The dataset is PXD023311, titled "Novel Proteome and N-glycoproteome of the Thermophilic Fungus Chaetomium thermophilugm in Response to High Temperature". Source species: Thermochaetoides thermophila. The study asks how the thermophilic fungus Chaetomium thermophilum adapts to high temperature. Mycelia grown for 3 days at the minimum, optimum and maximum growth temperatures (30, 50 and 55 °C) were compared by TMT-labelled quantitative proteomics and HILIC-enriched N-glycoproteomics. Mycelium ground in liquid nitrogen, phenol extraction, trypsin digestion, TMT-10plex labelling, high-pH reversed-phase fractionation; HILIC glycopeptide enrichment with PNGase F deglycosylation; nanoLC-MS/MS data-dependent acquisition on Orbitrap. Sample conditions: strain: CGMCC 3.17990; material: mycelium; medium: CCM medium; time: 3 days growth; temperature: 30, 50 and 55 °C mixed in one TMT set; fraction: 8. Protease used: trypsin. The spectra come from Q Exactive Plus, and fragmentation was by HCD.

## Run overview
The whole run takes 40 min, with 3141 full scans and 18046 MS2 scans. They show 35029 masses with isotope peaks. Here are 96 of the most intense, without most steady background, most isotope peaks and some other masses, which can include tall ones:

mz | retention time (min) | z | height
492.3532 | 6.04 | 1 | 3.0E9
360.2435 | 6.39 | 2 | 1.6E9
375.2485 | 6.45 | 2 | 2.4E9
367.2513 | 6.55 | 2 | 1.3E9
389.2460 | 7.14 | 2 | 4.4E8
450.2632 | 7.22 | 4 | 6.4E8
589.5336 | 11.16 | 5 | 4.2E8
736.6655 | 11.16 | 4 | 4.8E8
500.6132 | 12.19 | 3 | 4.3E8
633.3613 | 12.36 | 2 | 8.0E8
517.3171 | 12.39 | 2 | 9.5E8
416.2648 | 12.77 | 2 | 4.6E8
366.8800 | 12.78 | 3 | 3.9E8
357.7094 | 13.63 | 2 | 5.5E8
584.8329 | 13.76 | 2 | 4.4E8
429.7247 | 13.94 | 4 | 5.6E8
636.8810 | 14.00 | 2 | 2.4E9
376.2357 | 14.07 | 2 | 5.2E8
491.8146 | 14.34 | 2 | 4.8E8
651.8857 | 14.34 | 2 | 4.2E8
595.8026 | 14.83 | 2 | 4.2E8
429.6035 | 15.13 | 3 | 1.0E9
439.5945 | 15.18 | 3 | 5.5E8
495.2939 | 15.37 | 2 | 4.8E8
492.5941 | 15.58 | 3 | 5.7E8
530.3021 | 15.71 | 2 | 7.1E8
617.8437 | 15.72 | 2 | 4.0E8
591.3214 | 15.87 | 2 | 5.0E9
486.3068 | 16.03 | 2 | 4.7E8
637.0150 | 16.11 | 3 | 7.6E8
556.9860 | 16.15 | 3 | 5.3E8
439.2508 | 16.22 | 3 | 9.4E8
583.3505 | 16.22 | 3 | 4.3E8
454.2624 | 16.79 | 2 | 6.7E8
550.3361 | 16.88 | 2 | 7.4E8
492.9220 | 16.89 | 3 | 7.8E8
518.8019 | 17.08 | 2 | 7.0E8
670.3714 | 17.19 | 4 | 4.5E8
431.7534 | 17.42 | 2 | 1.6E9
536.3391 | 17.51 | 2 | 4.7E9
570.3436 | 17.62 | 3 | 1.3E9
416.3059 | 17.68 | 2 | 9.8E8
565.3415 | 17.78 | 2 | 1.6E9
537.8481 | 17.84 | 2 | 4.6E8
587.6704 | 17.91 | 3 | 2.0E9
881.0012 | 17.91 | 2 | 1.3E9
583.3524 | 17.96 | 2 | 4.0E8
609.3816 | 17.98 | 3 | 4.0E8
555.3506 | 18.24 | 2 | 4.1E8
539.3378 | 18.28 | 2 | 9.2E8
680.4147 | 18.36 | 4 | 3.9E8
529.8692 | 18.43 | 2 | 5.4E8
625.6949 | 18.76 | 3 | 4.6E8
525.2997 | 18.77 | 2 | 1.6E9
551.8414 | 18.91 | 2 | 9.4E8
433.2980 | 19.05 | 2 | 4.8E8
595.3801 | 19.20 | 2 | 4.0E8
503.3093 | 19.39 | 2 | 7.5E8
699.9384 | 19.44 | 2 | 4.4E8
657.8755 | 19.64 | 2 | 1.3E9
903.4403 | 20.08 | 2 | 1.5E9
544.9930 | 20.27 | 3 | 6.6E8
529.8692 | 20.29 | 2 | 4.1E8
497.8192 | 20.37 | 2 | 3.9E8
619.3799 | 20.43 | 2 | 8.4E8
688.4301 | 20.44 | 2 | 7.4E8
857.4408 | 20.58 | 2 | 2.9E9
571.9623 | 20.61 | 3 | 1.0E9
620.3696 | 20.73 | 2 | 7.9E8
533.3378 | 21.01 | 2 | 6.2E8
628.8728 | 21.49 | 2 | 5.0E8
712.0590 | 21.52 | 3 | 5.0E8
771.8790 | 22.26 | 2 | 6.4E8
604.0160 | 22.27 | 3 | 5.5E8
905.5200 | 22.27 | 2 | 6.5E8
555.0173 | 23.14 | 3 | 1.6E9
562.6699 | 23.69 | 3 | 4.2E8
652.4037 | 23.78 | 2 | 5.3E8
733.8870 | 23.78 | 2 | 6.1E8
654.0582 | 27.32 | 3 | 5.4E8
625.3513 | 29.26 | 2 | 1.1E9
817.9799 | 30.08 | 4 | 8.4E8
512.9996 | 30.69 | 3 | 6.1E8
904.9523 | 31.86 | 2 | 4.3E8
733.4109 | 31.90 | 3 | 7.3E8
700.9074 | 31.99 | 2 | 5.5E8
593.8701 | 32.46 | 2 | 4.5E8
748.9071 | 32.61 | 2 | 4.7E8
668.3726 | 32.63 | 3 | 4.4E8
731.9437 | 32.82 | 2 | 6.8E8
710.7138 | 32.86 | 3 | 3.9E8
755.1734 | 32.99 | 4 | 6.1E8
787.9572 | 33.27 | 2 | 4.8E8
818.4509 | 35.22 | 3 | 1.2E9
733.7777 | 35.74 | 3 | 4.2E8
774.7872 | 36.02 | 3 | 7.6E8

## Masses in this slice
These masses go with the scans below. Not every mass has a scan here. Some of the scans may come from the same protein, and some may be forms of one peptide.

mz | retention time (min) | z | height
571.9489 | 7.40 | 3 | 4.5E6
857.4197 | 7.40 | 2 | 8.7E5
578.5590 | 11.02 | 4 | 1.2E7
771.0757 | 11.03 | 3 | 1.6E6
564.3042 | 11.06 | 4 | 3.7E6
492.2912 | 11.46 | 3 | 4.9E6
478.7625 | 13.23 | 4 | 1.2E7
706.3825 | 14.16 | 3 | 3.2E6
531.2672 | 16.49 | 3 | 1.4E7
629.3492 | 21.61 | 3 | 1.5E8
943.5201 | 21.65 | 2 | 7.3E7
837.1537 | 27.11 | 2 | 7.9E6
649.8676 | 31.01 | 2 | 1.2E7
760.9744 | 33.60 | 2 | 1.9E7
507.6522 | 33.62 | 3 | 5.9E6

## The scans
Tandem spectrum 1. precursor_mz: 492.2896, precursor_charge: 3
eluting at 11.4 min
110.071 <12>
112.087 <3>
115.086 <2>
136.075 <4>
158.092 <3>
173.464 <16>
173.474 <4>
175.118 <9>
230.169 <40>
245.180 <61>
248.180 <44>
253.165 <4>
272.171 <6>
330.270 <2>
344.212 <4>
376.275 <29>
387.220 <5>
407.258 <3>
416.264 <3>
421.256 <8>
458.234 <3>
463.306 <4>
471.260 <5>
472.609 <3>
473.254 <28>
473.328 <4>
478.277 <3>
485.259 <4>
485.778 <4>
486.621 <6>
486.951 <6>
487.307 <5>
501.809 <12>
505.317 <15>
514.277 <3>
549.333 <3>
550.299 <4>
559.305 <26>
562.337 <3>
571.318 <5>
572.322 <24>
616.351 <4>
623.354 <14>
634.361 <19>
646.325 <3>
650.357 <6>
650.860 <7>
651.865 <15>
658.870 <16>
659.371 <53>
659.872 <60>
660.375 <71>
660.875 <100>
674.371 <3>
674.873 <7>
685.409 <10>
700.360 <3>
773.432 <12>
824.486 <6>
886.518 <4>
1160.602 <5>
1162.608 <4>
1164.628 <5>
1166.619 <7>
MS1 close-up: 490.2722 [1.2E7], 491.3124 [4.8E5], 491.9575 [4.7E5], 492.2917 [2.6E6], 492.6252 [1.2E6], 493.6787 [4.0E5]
Annotation: imm R-NH3 112.087, tag ion 230.169, y2^2 253.165, b1 344.212, y1 376.275, y4-NH3^2 387.220, b5^2 421.256, b2 473.254, b6^2 485.778, y2-H2O 487.307, y6^2 501.809, y2 505.317, b7^2 550.299, b3 572.322, y3-H2O 616.351, y3 634.361, b4 685.409, y4-NH3 773.432, b5-NH3 824.486, y5-NH3 886.518
Assignment: [TMT6plex]-NEVLREEK[TMT6plex] [high, 99%]
Source protein: Nudix hydrolase domain-containing protein (CTHT_0074180, G0SI19, Chaetomium thermophilum)

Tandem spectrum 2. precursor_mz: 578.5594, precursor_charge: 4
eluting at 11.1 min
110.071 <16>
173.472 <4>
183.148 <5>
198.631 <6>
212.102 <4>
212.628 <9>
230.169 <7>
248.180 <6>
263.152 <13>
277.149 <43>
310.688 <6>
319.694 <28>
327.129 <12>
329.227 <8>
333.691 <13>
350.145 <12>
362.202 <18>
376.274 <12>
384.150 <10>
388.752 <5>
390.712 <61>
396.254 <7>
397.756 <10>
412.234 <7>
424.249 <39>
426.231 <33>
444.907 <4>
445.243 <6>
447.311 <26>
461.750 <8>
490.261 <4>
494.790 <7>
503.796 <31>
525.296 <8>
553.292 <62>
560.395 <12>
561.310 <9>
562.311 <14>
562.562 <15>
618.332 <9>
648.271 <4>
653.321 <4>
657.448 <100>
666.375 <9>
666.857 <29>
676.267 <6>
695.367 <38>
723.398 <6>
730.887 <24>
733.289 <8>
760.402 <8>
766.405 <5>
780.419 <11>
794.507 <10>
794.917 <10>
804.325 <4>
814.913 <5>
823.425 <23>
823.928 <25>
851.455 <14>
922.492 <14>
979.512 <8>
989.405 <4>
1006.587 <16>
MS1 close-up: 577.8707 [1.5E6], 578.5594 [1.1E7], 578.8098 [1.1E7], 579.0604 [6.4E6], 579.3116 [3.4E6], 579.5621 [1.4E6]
Annotation: imm H 110.071, int. PN 212.102, b2^2 212.628, tag ion 230.169, b3^2 277.149, int. PND 327.129, y4^2 329.227, b4^2 333.691, int. PDH 350.145, b5^2 362.202, y1 376.274, int. GPND 384.150, b6^2 390.712, a2 396.254, y5^2 397.756, b2 424.249, b7^2 426.231, y10^3 444.907, y10^3 iso1 445.243, y2 447.311, b8^2 461.750, b9^2 490.261, y7-H2O^2 494.790, y7^2 503.796, a3 525.296, b3 553.292, y3 560.395, y8^2 561.310, y9^2 618.332, b12^2 653.321, y4 657.448, b4 666.375, y10^2 666.857, int. PNDPDH 676.267, y11^2 695.367, b5 723.398, y12^2 730.887, y13^2 766.405, b6 780.419, y5 794.507, y14^2 794.917, y15-NH3^2 814.913, y15^2 823.425, y15^2 iso1 823.928, b7 851.455, b8 922.492, b9 979.512, y7 1006.587
Assignment: [TMT6plex]-GHEIGGAAGPNDPDHPIAK[TMT6plex] [high, 99%]
Source protein: lytic cellulose monooxygenase (C4-dehydrogenating) (CTHT_0000930, G0RYX6, Chaetomium thermophilum)

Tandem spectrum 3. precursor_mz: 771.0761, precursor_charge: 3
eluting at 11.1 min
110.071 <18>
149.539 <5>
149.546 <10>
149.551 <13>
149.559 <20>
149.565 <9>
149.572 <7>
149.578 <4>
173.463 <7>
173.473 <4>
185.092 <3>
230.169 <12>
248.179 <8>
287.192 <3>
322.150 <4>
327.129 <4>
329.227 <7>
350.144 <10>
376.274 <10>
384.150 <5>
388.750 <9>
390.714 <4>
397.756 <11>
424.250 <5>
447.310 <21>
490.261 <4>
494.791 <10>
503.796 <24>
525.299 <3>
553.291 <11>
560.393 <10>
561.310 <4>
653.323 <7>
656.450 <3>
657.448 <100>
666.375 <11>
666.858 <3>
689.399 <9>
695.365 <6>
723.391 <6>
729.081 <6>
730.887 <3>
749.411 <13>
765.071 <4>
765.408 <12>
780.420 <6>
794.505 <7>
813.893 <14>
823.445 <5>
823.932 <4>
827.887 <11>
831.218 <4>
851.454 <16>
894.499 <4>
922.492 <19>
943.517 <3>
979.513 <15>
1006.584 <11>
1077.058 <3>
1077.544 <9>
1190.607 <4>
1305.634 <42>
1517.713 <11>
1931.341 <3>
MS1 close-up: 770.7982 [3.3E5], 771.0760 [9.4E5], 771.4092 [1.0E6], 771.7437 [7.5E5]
The same neutral mass as scan 2, at another charge and at about the same time. The peaks in common include scan 2's y5, y5^2, y7, y7^2, y8^2, y10^2, y11^2 and y12^2.
Annotation: imm H 110.071, tag ion 230.169, b1 287.192, int. PND 327.129, y4^2 329.227, int. PDH 350.144, y1 376.274, int. GPND 384.150, b6^2 390.714, y5^2 397.756, b2 424.250, y2 447.310, b9^2 490.261, y7-H2O^2 494.791, y7^2 503.796, a3 525.299, b3 553.291, y3 560.393, y8^2 561.310, b12^2 653.323, y4 657.448, b4 666.375, y10^2 666.858, y11^2 695.365, b5 723.391, y12^2 730.887, precursor-H2O^3 765.071, precursor-NH3^3 765.408, b6 780.420, y5 794.505, b15^2 827.887, b7 851.454, a8 894.499, b8 922.492, b9 979.513, y7 1006.584, b11 1190.607, b12 1305.634, b14 1517.713
Assignment: [TMT6plex]-GHEIGGAAGPNDPDHPIAK[TMT6plex] [high, 99%]
Source protein: lytic cellulose monooxygenase (C4-dehydrogenating) (CTHT_0000930, G0RYX6, Chaetomium thermophilum)

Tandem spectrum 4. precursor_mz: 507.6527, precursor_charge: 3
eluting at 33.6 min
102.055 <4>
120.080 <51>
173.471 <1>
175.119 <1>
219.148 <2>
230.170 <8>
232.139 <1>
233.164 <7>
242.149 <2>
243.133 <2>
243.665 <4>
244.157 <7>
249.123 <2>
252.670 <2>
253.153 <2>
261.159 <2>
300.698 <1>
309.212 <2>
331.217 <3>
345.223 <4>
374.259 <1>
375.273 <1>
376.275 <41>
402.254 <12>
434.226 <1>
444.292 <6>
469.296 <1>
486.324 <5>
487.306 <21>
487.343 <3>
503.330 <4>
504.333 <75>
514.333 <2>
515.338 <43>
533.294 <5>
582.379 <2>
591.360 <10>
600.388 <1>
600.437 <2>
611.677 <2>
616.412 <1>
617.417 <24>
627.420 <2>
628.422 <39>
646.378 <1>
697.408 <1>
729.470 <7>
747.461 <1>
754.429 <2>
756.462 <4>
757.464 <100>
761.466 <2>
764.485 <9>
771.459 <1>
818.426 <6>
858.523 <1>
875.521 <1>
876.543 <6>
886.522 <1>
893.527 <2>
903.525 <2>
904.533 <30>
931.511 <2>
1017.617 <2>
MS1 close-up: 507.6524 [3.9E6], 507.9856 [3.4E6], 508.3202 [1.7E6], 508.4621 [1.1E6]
Annotation: imm E 102.055, imm F 120.080, tag ion 230.170, int. FL-CO 233.164, int. LQ 242.149, int. LE 243.133, y2-NH3^2 244.157, y2^2 252.670, int. FL 261.159, y3-NH3^2 300.698, y3^2 309.212, b1 331.217, a2 374.259, y1 376.275, b2 402.254, y2-H2O 486.324, y2-NH3 487.306, a3 487.343, y2 504.333, b3 515.338, y3-NH3 600.388, y3 617.417, b4 628.422, a5 729.470, y4-NH3 747.461, b5 757.464, y4 764.485, y5-H2O 875.521, a6 876.543, b6-H2O 886.522, y5 893.527, b6 904.533, b7 1017.617
Assignment: [TMT6plex]-TALLEFLQK[TMT6plex] [high, 99%]
Source protein: Nudix hydrolase domain-containing protein (CTHT_0074180, G0SI19, Chaetomium thermophilum)

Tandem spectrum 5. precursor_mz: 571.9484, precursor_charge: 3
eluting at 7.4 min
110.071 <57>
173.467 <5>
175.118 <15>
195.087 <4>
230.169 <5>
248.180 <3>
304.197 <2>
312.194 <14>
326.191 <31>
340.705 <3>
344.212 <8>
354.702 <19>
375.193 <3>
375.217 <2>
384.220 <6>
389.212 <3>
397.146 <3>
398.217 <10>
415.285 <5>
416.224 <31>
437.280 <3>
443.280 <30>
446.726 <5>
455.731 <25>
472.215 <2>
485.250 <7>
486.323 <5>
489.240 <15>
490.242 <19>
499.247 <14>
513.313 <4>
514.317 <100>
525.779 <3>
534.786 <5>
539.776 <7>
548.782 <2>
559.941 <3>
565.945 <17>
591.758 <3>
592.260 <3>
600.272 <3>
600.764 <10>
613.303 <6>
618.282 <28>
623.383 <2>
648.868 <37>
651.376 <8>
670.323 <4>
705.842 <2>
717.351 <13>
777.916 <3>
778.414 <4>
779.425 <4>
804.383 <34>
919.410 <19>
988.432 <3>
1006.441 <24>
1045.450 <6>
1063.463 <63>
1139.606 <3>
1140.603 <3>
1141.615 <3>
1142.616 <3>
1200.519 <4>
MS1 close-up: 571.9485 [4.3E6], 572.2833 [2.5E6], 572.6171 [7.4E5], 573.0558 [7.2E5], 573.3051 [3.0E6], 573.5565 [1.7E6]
Annotation: imm H 110.071, y1 175.118, int. HG 195.087, tag ion 230.169, b4^2 326.191, b1 344.212, b5^2 354.702, b6-H2O^2 389.212, int. HGSD 397.146, b6^2 398.217, a2 415.285, b2 443.280, b7-H2O^2 446.726, b7^2 455.731, y4-NH3 472.215, a3 486.323, y4 489.240, b8-H2O^2 490.242, b8^2 499.247, b3 514.317, b9-H2O^2 539.776, b9^2 548.782, precursor-H2O^3 565.945, y11-H2O^2 591.758, y11-H2O^2 iso1 592.260, y5-H2O 600.272, y11^2 600.764, b10^2 613.303, y5 618.282, a4 623.383, b4 651.376, b11^2 670.323, b12^2 705.842, y6 717.351, y7 804.383, y8 919.410, y9-H2O 988.432, y9 1006.441, y10-H2O 1045.450, y10 1063.463, y11 1200.519
Assignment: [TMT6plex]-NVAHGSDSVENAER [high, 99%]
Source protein: Nucleoside diphosphate kinase (CTHT_0064950, G0SG41, Chaetomium thermophilum)

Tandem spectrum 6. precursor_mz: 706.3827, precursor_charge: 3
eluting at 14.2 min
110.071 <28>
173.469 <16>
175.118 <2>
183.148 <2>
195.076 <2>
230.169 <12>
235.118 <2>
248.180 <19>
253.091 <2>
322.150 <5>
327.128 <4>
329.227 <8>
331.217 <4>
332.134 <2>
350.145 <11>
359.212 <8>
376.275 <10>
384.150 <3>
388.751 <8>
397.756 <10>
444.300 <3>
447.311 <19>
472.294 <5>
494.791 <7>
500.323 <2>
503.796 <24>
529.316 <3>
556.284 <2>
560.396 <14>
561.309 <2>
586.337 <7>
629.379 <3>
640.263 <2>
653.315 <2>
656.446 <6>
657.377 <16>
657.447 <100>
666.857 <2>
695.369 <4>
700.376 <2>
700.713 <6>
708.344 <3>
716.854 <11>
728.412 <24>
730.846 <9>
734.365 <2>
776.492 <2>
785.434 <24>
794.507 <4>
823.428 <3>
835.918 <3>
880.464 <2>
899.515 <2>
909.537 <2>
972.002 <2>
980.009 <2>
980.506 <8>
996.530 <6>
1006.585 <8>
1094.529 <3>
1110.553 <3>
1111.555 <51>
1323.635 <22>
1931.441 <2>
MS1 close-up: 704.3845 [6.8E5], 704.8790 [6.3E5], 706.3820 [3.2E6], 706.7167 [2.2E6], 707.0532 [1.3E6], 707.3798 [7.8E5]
Against scan 3, the neutral mass is about 194.08 Da lighter. Recurring here: that scan's y4^2, y5, y5^2, y7, y7^2, y8^2, y10^2 and y11^2. Shifted by that mass: that scan's b3 to 359.212 (b1 here), b4 to 472.294 (b2 here), b5 to 529.316 (b3 here), b6 to 586.337 (b4 here), b7 to 657.377 (b5 here).
Annotation: imm H 110.071, tag ion 230.169, int. HP 235.118, int. DH 253.091, int. PND 327.128, y4^2 329.227, a1 331.217, int. PDH 350.145, b1 359.212, y1 376.275, int. GPND 384.150, y5^2 397.756, a2 444.300, y2 447.311, b2 472.294, y7-H2O^2 494.791, y7^2 503.796, b3 529.316, y3 560.396, y8^2 561.309, b4 586.337, a5 629.379, b5 657.377, y4 657.447, y10^2 666.857, y11^2 695.369, precursor-H2O^3 700.376, precursor-NH3^3 700.713, b6 728.412, b13^2 730.846, b7 785.434, y5 794.507, y15^2 823.428, b15^2 835.918, y6 909.537, b9 996.530, y7 1006.585, b10-NH3 1094.529, b10 1111.555, b12 1323.635
Assignment: [TMT6plex]-EIGGAAGPNDPDHPIAK[TMT6plex] [high, 99%]
Source protein: lytic cellulose monooxygenase (C4-dehydrogenating) (CTHT_0000930, G0RYX6, Chaetomium thermophilum)

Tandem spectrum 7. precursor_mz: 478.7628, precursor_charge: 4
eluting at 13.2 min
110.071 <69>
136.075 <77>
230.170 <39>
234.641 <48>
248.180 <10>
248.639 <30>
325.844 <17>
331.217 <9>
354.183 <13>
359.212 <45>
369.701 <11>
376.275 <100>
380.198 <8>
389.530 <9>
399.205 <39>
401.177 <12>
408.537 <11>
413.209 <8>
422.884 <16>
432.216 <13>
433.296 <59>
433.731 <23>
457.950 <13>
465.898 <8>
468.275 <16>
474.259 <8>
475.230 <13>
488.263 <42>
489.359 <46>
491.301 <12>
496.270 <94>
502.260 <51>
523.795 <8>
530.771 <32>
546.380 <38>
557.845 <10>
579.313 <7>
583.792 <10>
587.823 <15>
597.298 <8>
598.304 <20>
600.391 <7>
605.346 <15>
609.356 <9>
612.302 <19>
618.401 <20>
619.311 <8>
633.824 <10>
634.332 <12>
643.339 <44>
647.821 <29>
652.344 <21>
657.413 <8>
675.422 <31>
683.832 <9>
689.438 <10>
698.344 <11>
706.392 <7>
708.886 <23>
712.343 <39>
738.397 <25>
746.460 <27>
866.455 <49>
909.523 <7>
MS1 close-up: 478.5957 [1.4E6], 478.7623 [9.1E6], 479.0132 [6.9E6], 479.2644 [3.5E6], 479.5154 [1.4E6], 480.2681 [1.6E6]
Annotation: imm H 110.071, imm Y 136.075, tag ion 230.170, b2^2 248.639, a1 331.217, b6^3 354.183, b1 359.212, b4^2 369.701, y1 376.275, b7^3 408.537, b8^3 432.216, b5^2 433.731, a2 468.275, precursor-H2O^4 474.259, b9^3 475.230, y2 489.359, b2 496.270, y6^2 523.795, b6^2 530.771, y7-NH3^2 579.313, y7^2 587.823, y3-H2O 600.391, b3 609.356, b7^2 612.302, y3 618.401, y8-H2O^2 643.339, b8^2 647.821, y8^2 652.344, y4 689.438, y9^2 708.886, b9^2 712.343, b4 738.397, b5 866.455
Assignment: [TMT6plex]-EHLEQH[Carbamidomethyl]YAELK[TMT6plex] [low, 45%]; else [TMT6plex]-EHLEQHYAE[Carbamidomethyl]LK[TMT6plex] [very low, 25%]; else none of these [very low, 30%]
Source protein: Nucleoside diphosphate kinase (CTHT_0064950, G0SG41, Chaetomium thermophilum), if the peptide is right

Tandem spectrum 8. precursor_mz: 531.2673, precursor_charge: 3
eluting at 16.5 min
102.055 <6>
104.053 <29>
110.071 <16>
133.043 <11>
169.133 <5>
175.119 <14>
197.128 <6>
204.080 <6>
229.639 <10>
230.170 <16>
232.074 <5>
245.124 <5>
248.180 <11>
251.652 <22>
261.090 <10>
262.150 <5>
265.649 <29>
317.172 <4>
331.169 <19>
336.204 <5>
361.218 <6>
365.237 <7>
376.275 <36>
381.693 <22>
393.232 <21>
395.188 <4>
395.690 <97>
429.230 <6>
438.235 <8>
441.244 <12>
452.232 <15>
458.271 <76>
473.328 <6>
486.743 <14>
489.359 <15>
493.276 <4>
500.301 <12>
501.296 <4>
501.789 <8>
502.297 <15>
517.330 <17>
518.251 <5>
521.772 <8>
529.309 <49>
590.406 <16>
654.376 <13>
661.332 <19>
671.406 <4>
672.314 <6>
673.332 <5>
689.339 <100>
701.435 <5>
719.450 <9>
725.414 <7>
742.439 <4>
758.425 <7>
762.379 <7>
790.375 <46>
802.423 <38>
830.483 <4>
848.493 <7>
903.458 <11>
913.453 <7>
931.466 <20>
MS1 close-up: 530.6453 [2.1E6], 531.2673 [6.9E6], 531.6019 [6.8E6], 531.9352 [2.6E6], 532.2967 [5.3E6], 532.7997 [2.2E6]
Annotation: imm E 102.055, imm M 104.053, imm H 110.071, imm C(cam) 133.043, int. PV-CO 169.133, y1 175.119, int. PV 197.128, int. C[Carbamidomethyl]A-CO 204.080, y4^2 229.639, tag ion 230.170, int. C[Carbamidomethyl]A 232.074, y2-NH3 245.124, int. ME 261.090, y2 262.150, b2^2 265.649, b3^2 331.169, y3 361.218, a1 365.237, b1 393.232, b4^2 395.690, y4-NH3 441.244, b5^2 452.232, y4 458.271, a2 502.297, y5 529.309, b3 661.332, y6-NH3 672.314, y6 689.339, a4 762.379, b4 790.375, y7 802.423, b5 903.458, y8-H2O 913.453, y8 931.466
Assignment: [TMT6plex]-YHMEIC[Carbamidomethyl]APVSR [high, 99%]
Source protein: NADPH--cytochrome P450 reductase (cprA, G0S5R5, Chaetomium thermophilum)

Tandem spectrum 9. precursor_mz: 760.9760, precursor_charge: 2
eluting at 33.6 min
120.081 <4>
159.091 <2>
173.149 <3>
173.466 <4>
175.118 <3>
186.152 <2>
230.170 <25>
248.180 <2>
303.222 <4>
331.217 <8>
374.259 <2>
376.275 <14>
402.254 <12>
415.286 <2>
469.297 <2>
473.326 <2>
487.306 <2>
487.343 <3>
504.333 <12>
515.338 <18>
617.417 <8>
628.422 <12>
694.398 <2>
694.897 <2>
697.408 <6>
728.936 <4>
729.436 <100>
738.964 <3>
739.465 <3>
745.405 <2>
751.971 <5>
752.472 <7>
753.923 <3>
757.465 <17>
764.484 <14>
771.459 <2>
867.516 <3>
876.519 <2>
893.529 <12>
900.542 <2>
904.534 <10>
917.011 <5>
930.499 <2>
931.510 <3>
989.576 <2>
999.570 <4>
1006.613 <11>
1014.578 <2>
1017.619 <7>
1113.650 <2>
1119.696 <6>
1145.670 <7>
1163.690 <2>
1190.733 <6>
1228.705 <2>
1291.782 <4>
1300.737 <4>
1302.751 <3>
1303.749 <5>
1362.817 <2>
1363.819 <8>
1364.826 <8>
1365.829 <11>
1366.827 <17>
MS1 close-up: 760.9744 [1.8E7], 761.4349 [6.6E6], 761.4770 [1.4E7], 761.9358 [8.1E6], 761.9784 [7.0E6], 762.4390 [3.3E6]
The same neutral mass as scan 4, at another charge and at about the same time. Shared peaks include scan 4's b5, b6, b7, y1, y2, y3, y4 and y5.
Annotation: imm F 120.081, tag ion 230.170, a1 303.222, b1 331.217, a2 374.259, y1 376.275, b2 402.254, y2-NH3 487.306, a3 487.343, y2 504.333, b3 515.338, y3 617.417, b4 628.422, precursor-H2O^2 751.971, precursor-H2O^2 iso1 752.472, b5 757.465, y4 764.484, y5 893.529, b6 904.534, y6-NH3 989.576, y6 1006.613, b7 1017.619, y7 1119.696, b8 1145.670, y8 1190.733
Assignment: [TMT6plex]-TALLEFLQK[TMT6plex] [high, 99%]
Source protein: Nudix hydrolase domain-containing protein (CTHT_0074180, G0SI19, Chaetomium thermophilum)

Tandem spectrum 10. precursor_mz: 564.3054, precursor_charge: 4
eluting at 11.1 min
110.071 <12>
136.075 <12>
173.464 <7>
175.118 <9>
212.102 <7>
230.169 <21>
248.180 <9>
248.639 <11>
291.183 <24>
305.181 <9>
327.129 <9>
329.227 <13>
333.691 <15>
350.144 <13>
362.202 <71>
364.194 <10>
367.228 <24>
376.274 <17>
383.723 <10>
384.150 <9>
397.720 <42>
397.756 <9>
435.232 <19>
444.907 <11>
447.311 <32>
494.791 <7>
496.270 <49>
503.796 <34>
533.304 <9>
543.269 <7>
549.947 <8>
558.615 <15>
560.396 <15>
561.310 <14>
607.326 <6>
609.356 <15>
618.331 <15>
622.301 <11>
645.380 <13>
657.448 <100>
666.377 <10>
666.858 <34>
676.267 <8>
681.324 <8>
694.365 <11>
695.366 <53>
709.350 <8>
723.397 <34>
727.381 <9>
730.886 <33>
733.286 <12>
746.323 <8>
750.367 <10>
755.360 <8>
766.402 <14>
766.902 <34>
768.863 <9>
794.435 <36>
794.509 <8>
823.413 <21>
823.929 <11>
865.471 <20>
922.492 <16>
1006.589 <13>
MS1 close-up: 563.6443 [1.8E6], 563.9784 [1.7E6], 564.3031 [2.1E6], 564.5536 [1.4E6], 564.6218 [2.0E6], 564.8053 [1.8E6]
Against scan 3, this peptide measures about 57.01 Da lighter. The two peak together, so the shorter may have broken off the longer in the ion source. Shared peaks include that scan's y5, y5^2, y7, y7^2, y8^2, y10^2, y11^2 and y12^2. Shifted by that mass: that scan's b2 to 367.228 (b1 here), b3 to 496.270 (b2 here), b4 to 609.356 (b3 here), b5 to 666.377 (b4 here), b6 to 723.397 (b5 here).
Annotation: imm H 110.071, int. PN 212.102, tag ion 230.169, b2^2 248.639, b3^2 305.181, int. PND 327.129, y4^2 329.227, b4^2 333.691, int. PDH 350.144, b5^2 362.202, b1 367.228, y1 376.274, int. GPND 384.150, b6^2 397.720, y5^2 397.756, y10^3 444.907, y2 447.311, y7-H2O^2 494.791, b2 496.270, y7^2 503.796, y3 560.396, y8^2 561.310, b3 609.356, y9^2 618.331, y4 657.448, b4 666.377, y10^2 666.858, int. PNDPDH 676.267, y11^2 695.366, b5 723.397, y12^2 730.886, y13^2 766.402, b6 794.435, y5 794.509, b7 865.471, b8 922.492, y7 1006.589
Assignment: [TMT6plex]-HEIGGAAGPNDPDHPIAK[TMT6plex] [high, 99%]
Source protein: lytic cellulose monooxygenase (C4-dehydrogenating) (CTHT_0000930, G0RYX6, Chaetomium thermophilum)

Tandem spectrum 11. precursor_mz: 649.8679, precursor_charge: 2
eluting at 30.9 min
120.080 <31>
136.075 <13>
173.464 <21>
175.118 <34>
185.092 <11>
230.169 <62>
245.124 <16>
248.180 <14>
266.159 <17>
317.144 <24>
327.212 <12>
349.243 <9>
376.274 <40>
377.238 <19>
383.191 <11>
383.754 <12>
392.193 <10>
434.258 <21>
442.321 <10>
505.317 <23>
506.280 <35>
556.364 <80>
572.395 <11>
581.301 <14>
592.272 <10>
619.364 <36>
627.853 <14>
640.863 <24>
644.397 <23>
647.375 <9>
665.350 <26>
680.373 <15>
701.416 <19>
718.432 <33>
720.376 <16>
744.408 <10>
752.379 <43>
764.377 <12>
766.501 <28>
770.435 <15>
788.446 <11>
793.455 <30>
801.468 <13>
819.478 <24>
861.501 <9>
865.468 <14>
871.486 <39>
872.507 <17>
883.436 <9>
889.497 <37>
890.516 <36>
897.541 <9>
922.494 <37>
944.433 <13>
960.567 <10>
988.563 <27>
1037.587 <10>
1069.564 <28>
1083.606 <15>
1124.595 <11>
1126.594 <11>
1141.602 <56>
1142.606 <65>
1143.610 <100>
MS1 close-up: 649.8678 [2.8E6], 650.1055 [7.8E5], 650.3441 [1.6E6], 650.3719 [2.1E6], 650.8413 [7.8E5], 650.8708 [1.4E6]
Annotation: imm F 120.080, y1 175.118, tag ion 230.169, y2-NH3 245.124, a1 349.243, b1 377.238, y3-NH3 392.193, b2 506.280, y5 581.301, b3 619.364, precursor-H2O^2 640.863, y6 680.373, b4 718.432, y7 793.455, b5-H2O 801.468, b5 819.478, b6-H2O 872.507, b6 890.516, y8 922.494, b7 1037.587
Assignment: [TMT6plex]-FELVTAFSR [high, 99%]
Source protein: NADPH--cytochrome P450 reductase (cprA, G0S5R5, Chaetomium thermophilum)

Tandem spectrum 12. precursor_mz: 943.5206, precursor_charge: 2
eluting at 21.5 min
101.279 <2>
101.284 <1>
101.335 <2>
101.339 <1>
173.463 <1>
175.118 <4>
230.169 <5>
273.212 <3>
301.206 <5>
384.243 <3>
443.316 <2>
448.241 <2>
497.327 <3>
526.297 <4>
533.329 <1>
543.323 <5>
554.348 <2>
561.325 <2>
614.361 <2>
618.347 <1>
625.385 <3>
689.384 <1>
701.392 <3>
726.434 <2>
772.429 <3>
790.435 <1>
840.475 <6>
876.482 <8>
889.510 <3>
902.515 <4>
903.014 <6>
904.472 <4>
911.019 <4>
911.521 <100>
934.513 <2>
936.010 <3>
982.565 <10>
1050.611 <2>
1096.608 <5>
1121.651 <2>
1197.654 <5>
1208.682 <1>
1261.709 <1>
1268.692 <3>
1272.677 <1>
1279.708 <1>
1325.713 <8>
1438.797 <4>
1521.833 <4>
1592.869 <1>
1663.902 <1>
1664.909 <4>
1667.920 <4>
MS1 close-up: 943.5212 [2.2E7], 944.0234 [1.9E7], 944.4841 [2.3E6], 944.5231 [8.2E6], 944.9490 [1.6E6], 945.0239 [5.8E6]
Annotation: y1 175.118, tag ion 230.169, a1 273.212, b1 301.206, b2-CH4SO 384.243, b2 448.241, b3-CH4SO 497.327, y5-NH3 526.297, a3 533.329, y5 543.323, b4-CH4SO 554.348, b3 561.325, y6 614.361, b4 618.347, b5-CH4SO 625.385, b5 689.384, y7 701.392, b6-CH4SO 726.434, y8 772.429, b6 790.435, b7-CH4SO 840.475, a7 876.482, b7 904.472, precursor-CH4SO^2 911.521, precursor-H2O^2 934.513, y10 982.565, b9-CH4SO 1050.611, y11 1096.608, b10-CH4SO 1121.651, y12 1197.654, b11-CH4SO 1208.682, y13 1268.692, b11 1272.677, y14 1325.713, y15 1438.797, y16-CH4SO 1521.833
Assignment: [TMT6plex]-AM[Oxidation]LGATNPLASAPGTIR [high, 99%]
Source protein: Nucleoside diphosphate kinase (CTHT_0064950, G0SG41, Chaetomium thermophilum)

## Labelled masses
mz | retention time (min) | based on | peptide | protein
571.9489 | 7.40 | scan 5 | [TMT6plex]-NVAHGSDSVENAER | Nucleoside diphosphate kinase (G0SG41)
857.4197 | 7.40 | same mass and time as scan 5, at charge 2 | [TMT6plex]-NVAHGSDSVENAER | Nucleoside diphosphate kinase (G0SG41)
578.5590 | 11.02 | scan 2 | [TMT6plex]-GHEIGGAAGPNDPDHPIAK[TMT6plex] | lytic cellulose monooxygenase (C4-dehydrogenating) (G0RYX6)
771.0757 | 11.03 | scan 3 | [TMT6plex]-GHEIGGAAGPNDPDHPIAK[TMT6plex] | lytic cellulose monooxygenase (C4-dehydrogenating) (G0RYX6)
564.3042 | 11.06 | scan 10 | [TMT6plex]-HEIGGAAGPNDPDHPIAK[TMT6plex] | lytic cellulose monooxygenase (C4-dehydrogenating) (G0RYX6)
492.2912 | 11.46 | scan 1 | [TMT6plex]-NEVLREEK[TMT6plex] | Nudix hydrolase domain-containing protein (G0SI19)
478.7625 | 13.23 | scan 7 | [TMT6plex]-EHLEQH[Carbamidomethyl]YAELK[TMT6plex] (only a guess) | Nucleoside diphosphate kinase (G0SG41), if the peptide is right
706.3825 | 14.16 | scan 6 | [TMT6plex]-EIGGAAGPNDPDHPIAK[TMT6plex] | lytic cellulose monooxygenase (C4-dehydrogenating) (G0RYX6)
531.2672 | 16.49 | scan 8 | [TMT6plex]-YHMEIC[Carbamidomethyl]APVSR | cprA
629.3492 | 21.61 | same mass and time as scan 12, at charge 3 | [TMT6plex]-AM[Oxidation]LGATNPLASAPGTIR | Nucleoside diphosphate kinase (G0SG41)
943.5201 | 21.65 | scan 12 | [TMT6plex]-AM[Oxidation]LGATNPLASAPGTIR | Nucleoside diphosphate kinase (G0SG41)
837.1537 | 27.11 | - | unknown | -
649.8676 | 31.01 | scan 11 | [TMT6plex]-FELVTAFSR | cprA
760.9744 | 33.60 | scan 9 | [TMT6plex]-TALLEFLQK[TMT6plex] | Nudix hydrolase domain-containing protein (G0SI19)
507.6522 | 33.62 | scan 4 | [TMT6plex]-TALLEFLQK[TMT6plex] | Nudix hydrolase domain-containing protein (G0SI19)

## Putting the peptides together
- Scans 1, 4 and 9: 2 peptides of Nudix hydrolase domain-containing protein (CTHT_0074180, G0SI19, Chaetomium thermophilum). These scans cover residues 249-257 and 336-343 of its 353 residues.
- Scans 2, 3, 6 and 10: 3 peptides of lytic cellulose monooxygenase (C4-dehydrogenating) (CTHT_0000930, G0RYX6, Chaetomium thermophilum). These scans cover residues 79-97 of its 309 residues.
- Scans 5 and 12: 2 peptides of Nucleoside diphosphate kinase (CTHT_0064950, G0SG41, Chaetomium thermophilum). These scans cover residues 89-105 and 115-128 of its 152 residues. Scan 7 may belong here too.
- Scans 8 and 11: 2 peptides of NADPH--cytochrome P450 reductase (cprA, G0S5R5, Chaetomium thermophilum). These scans cover residues 482-492 and 719-727 of its 806 residues.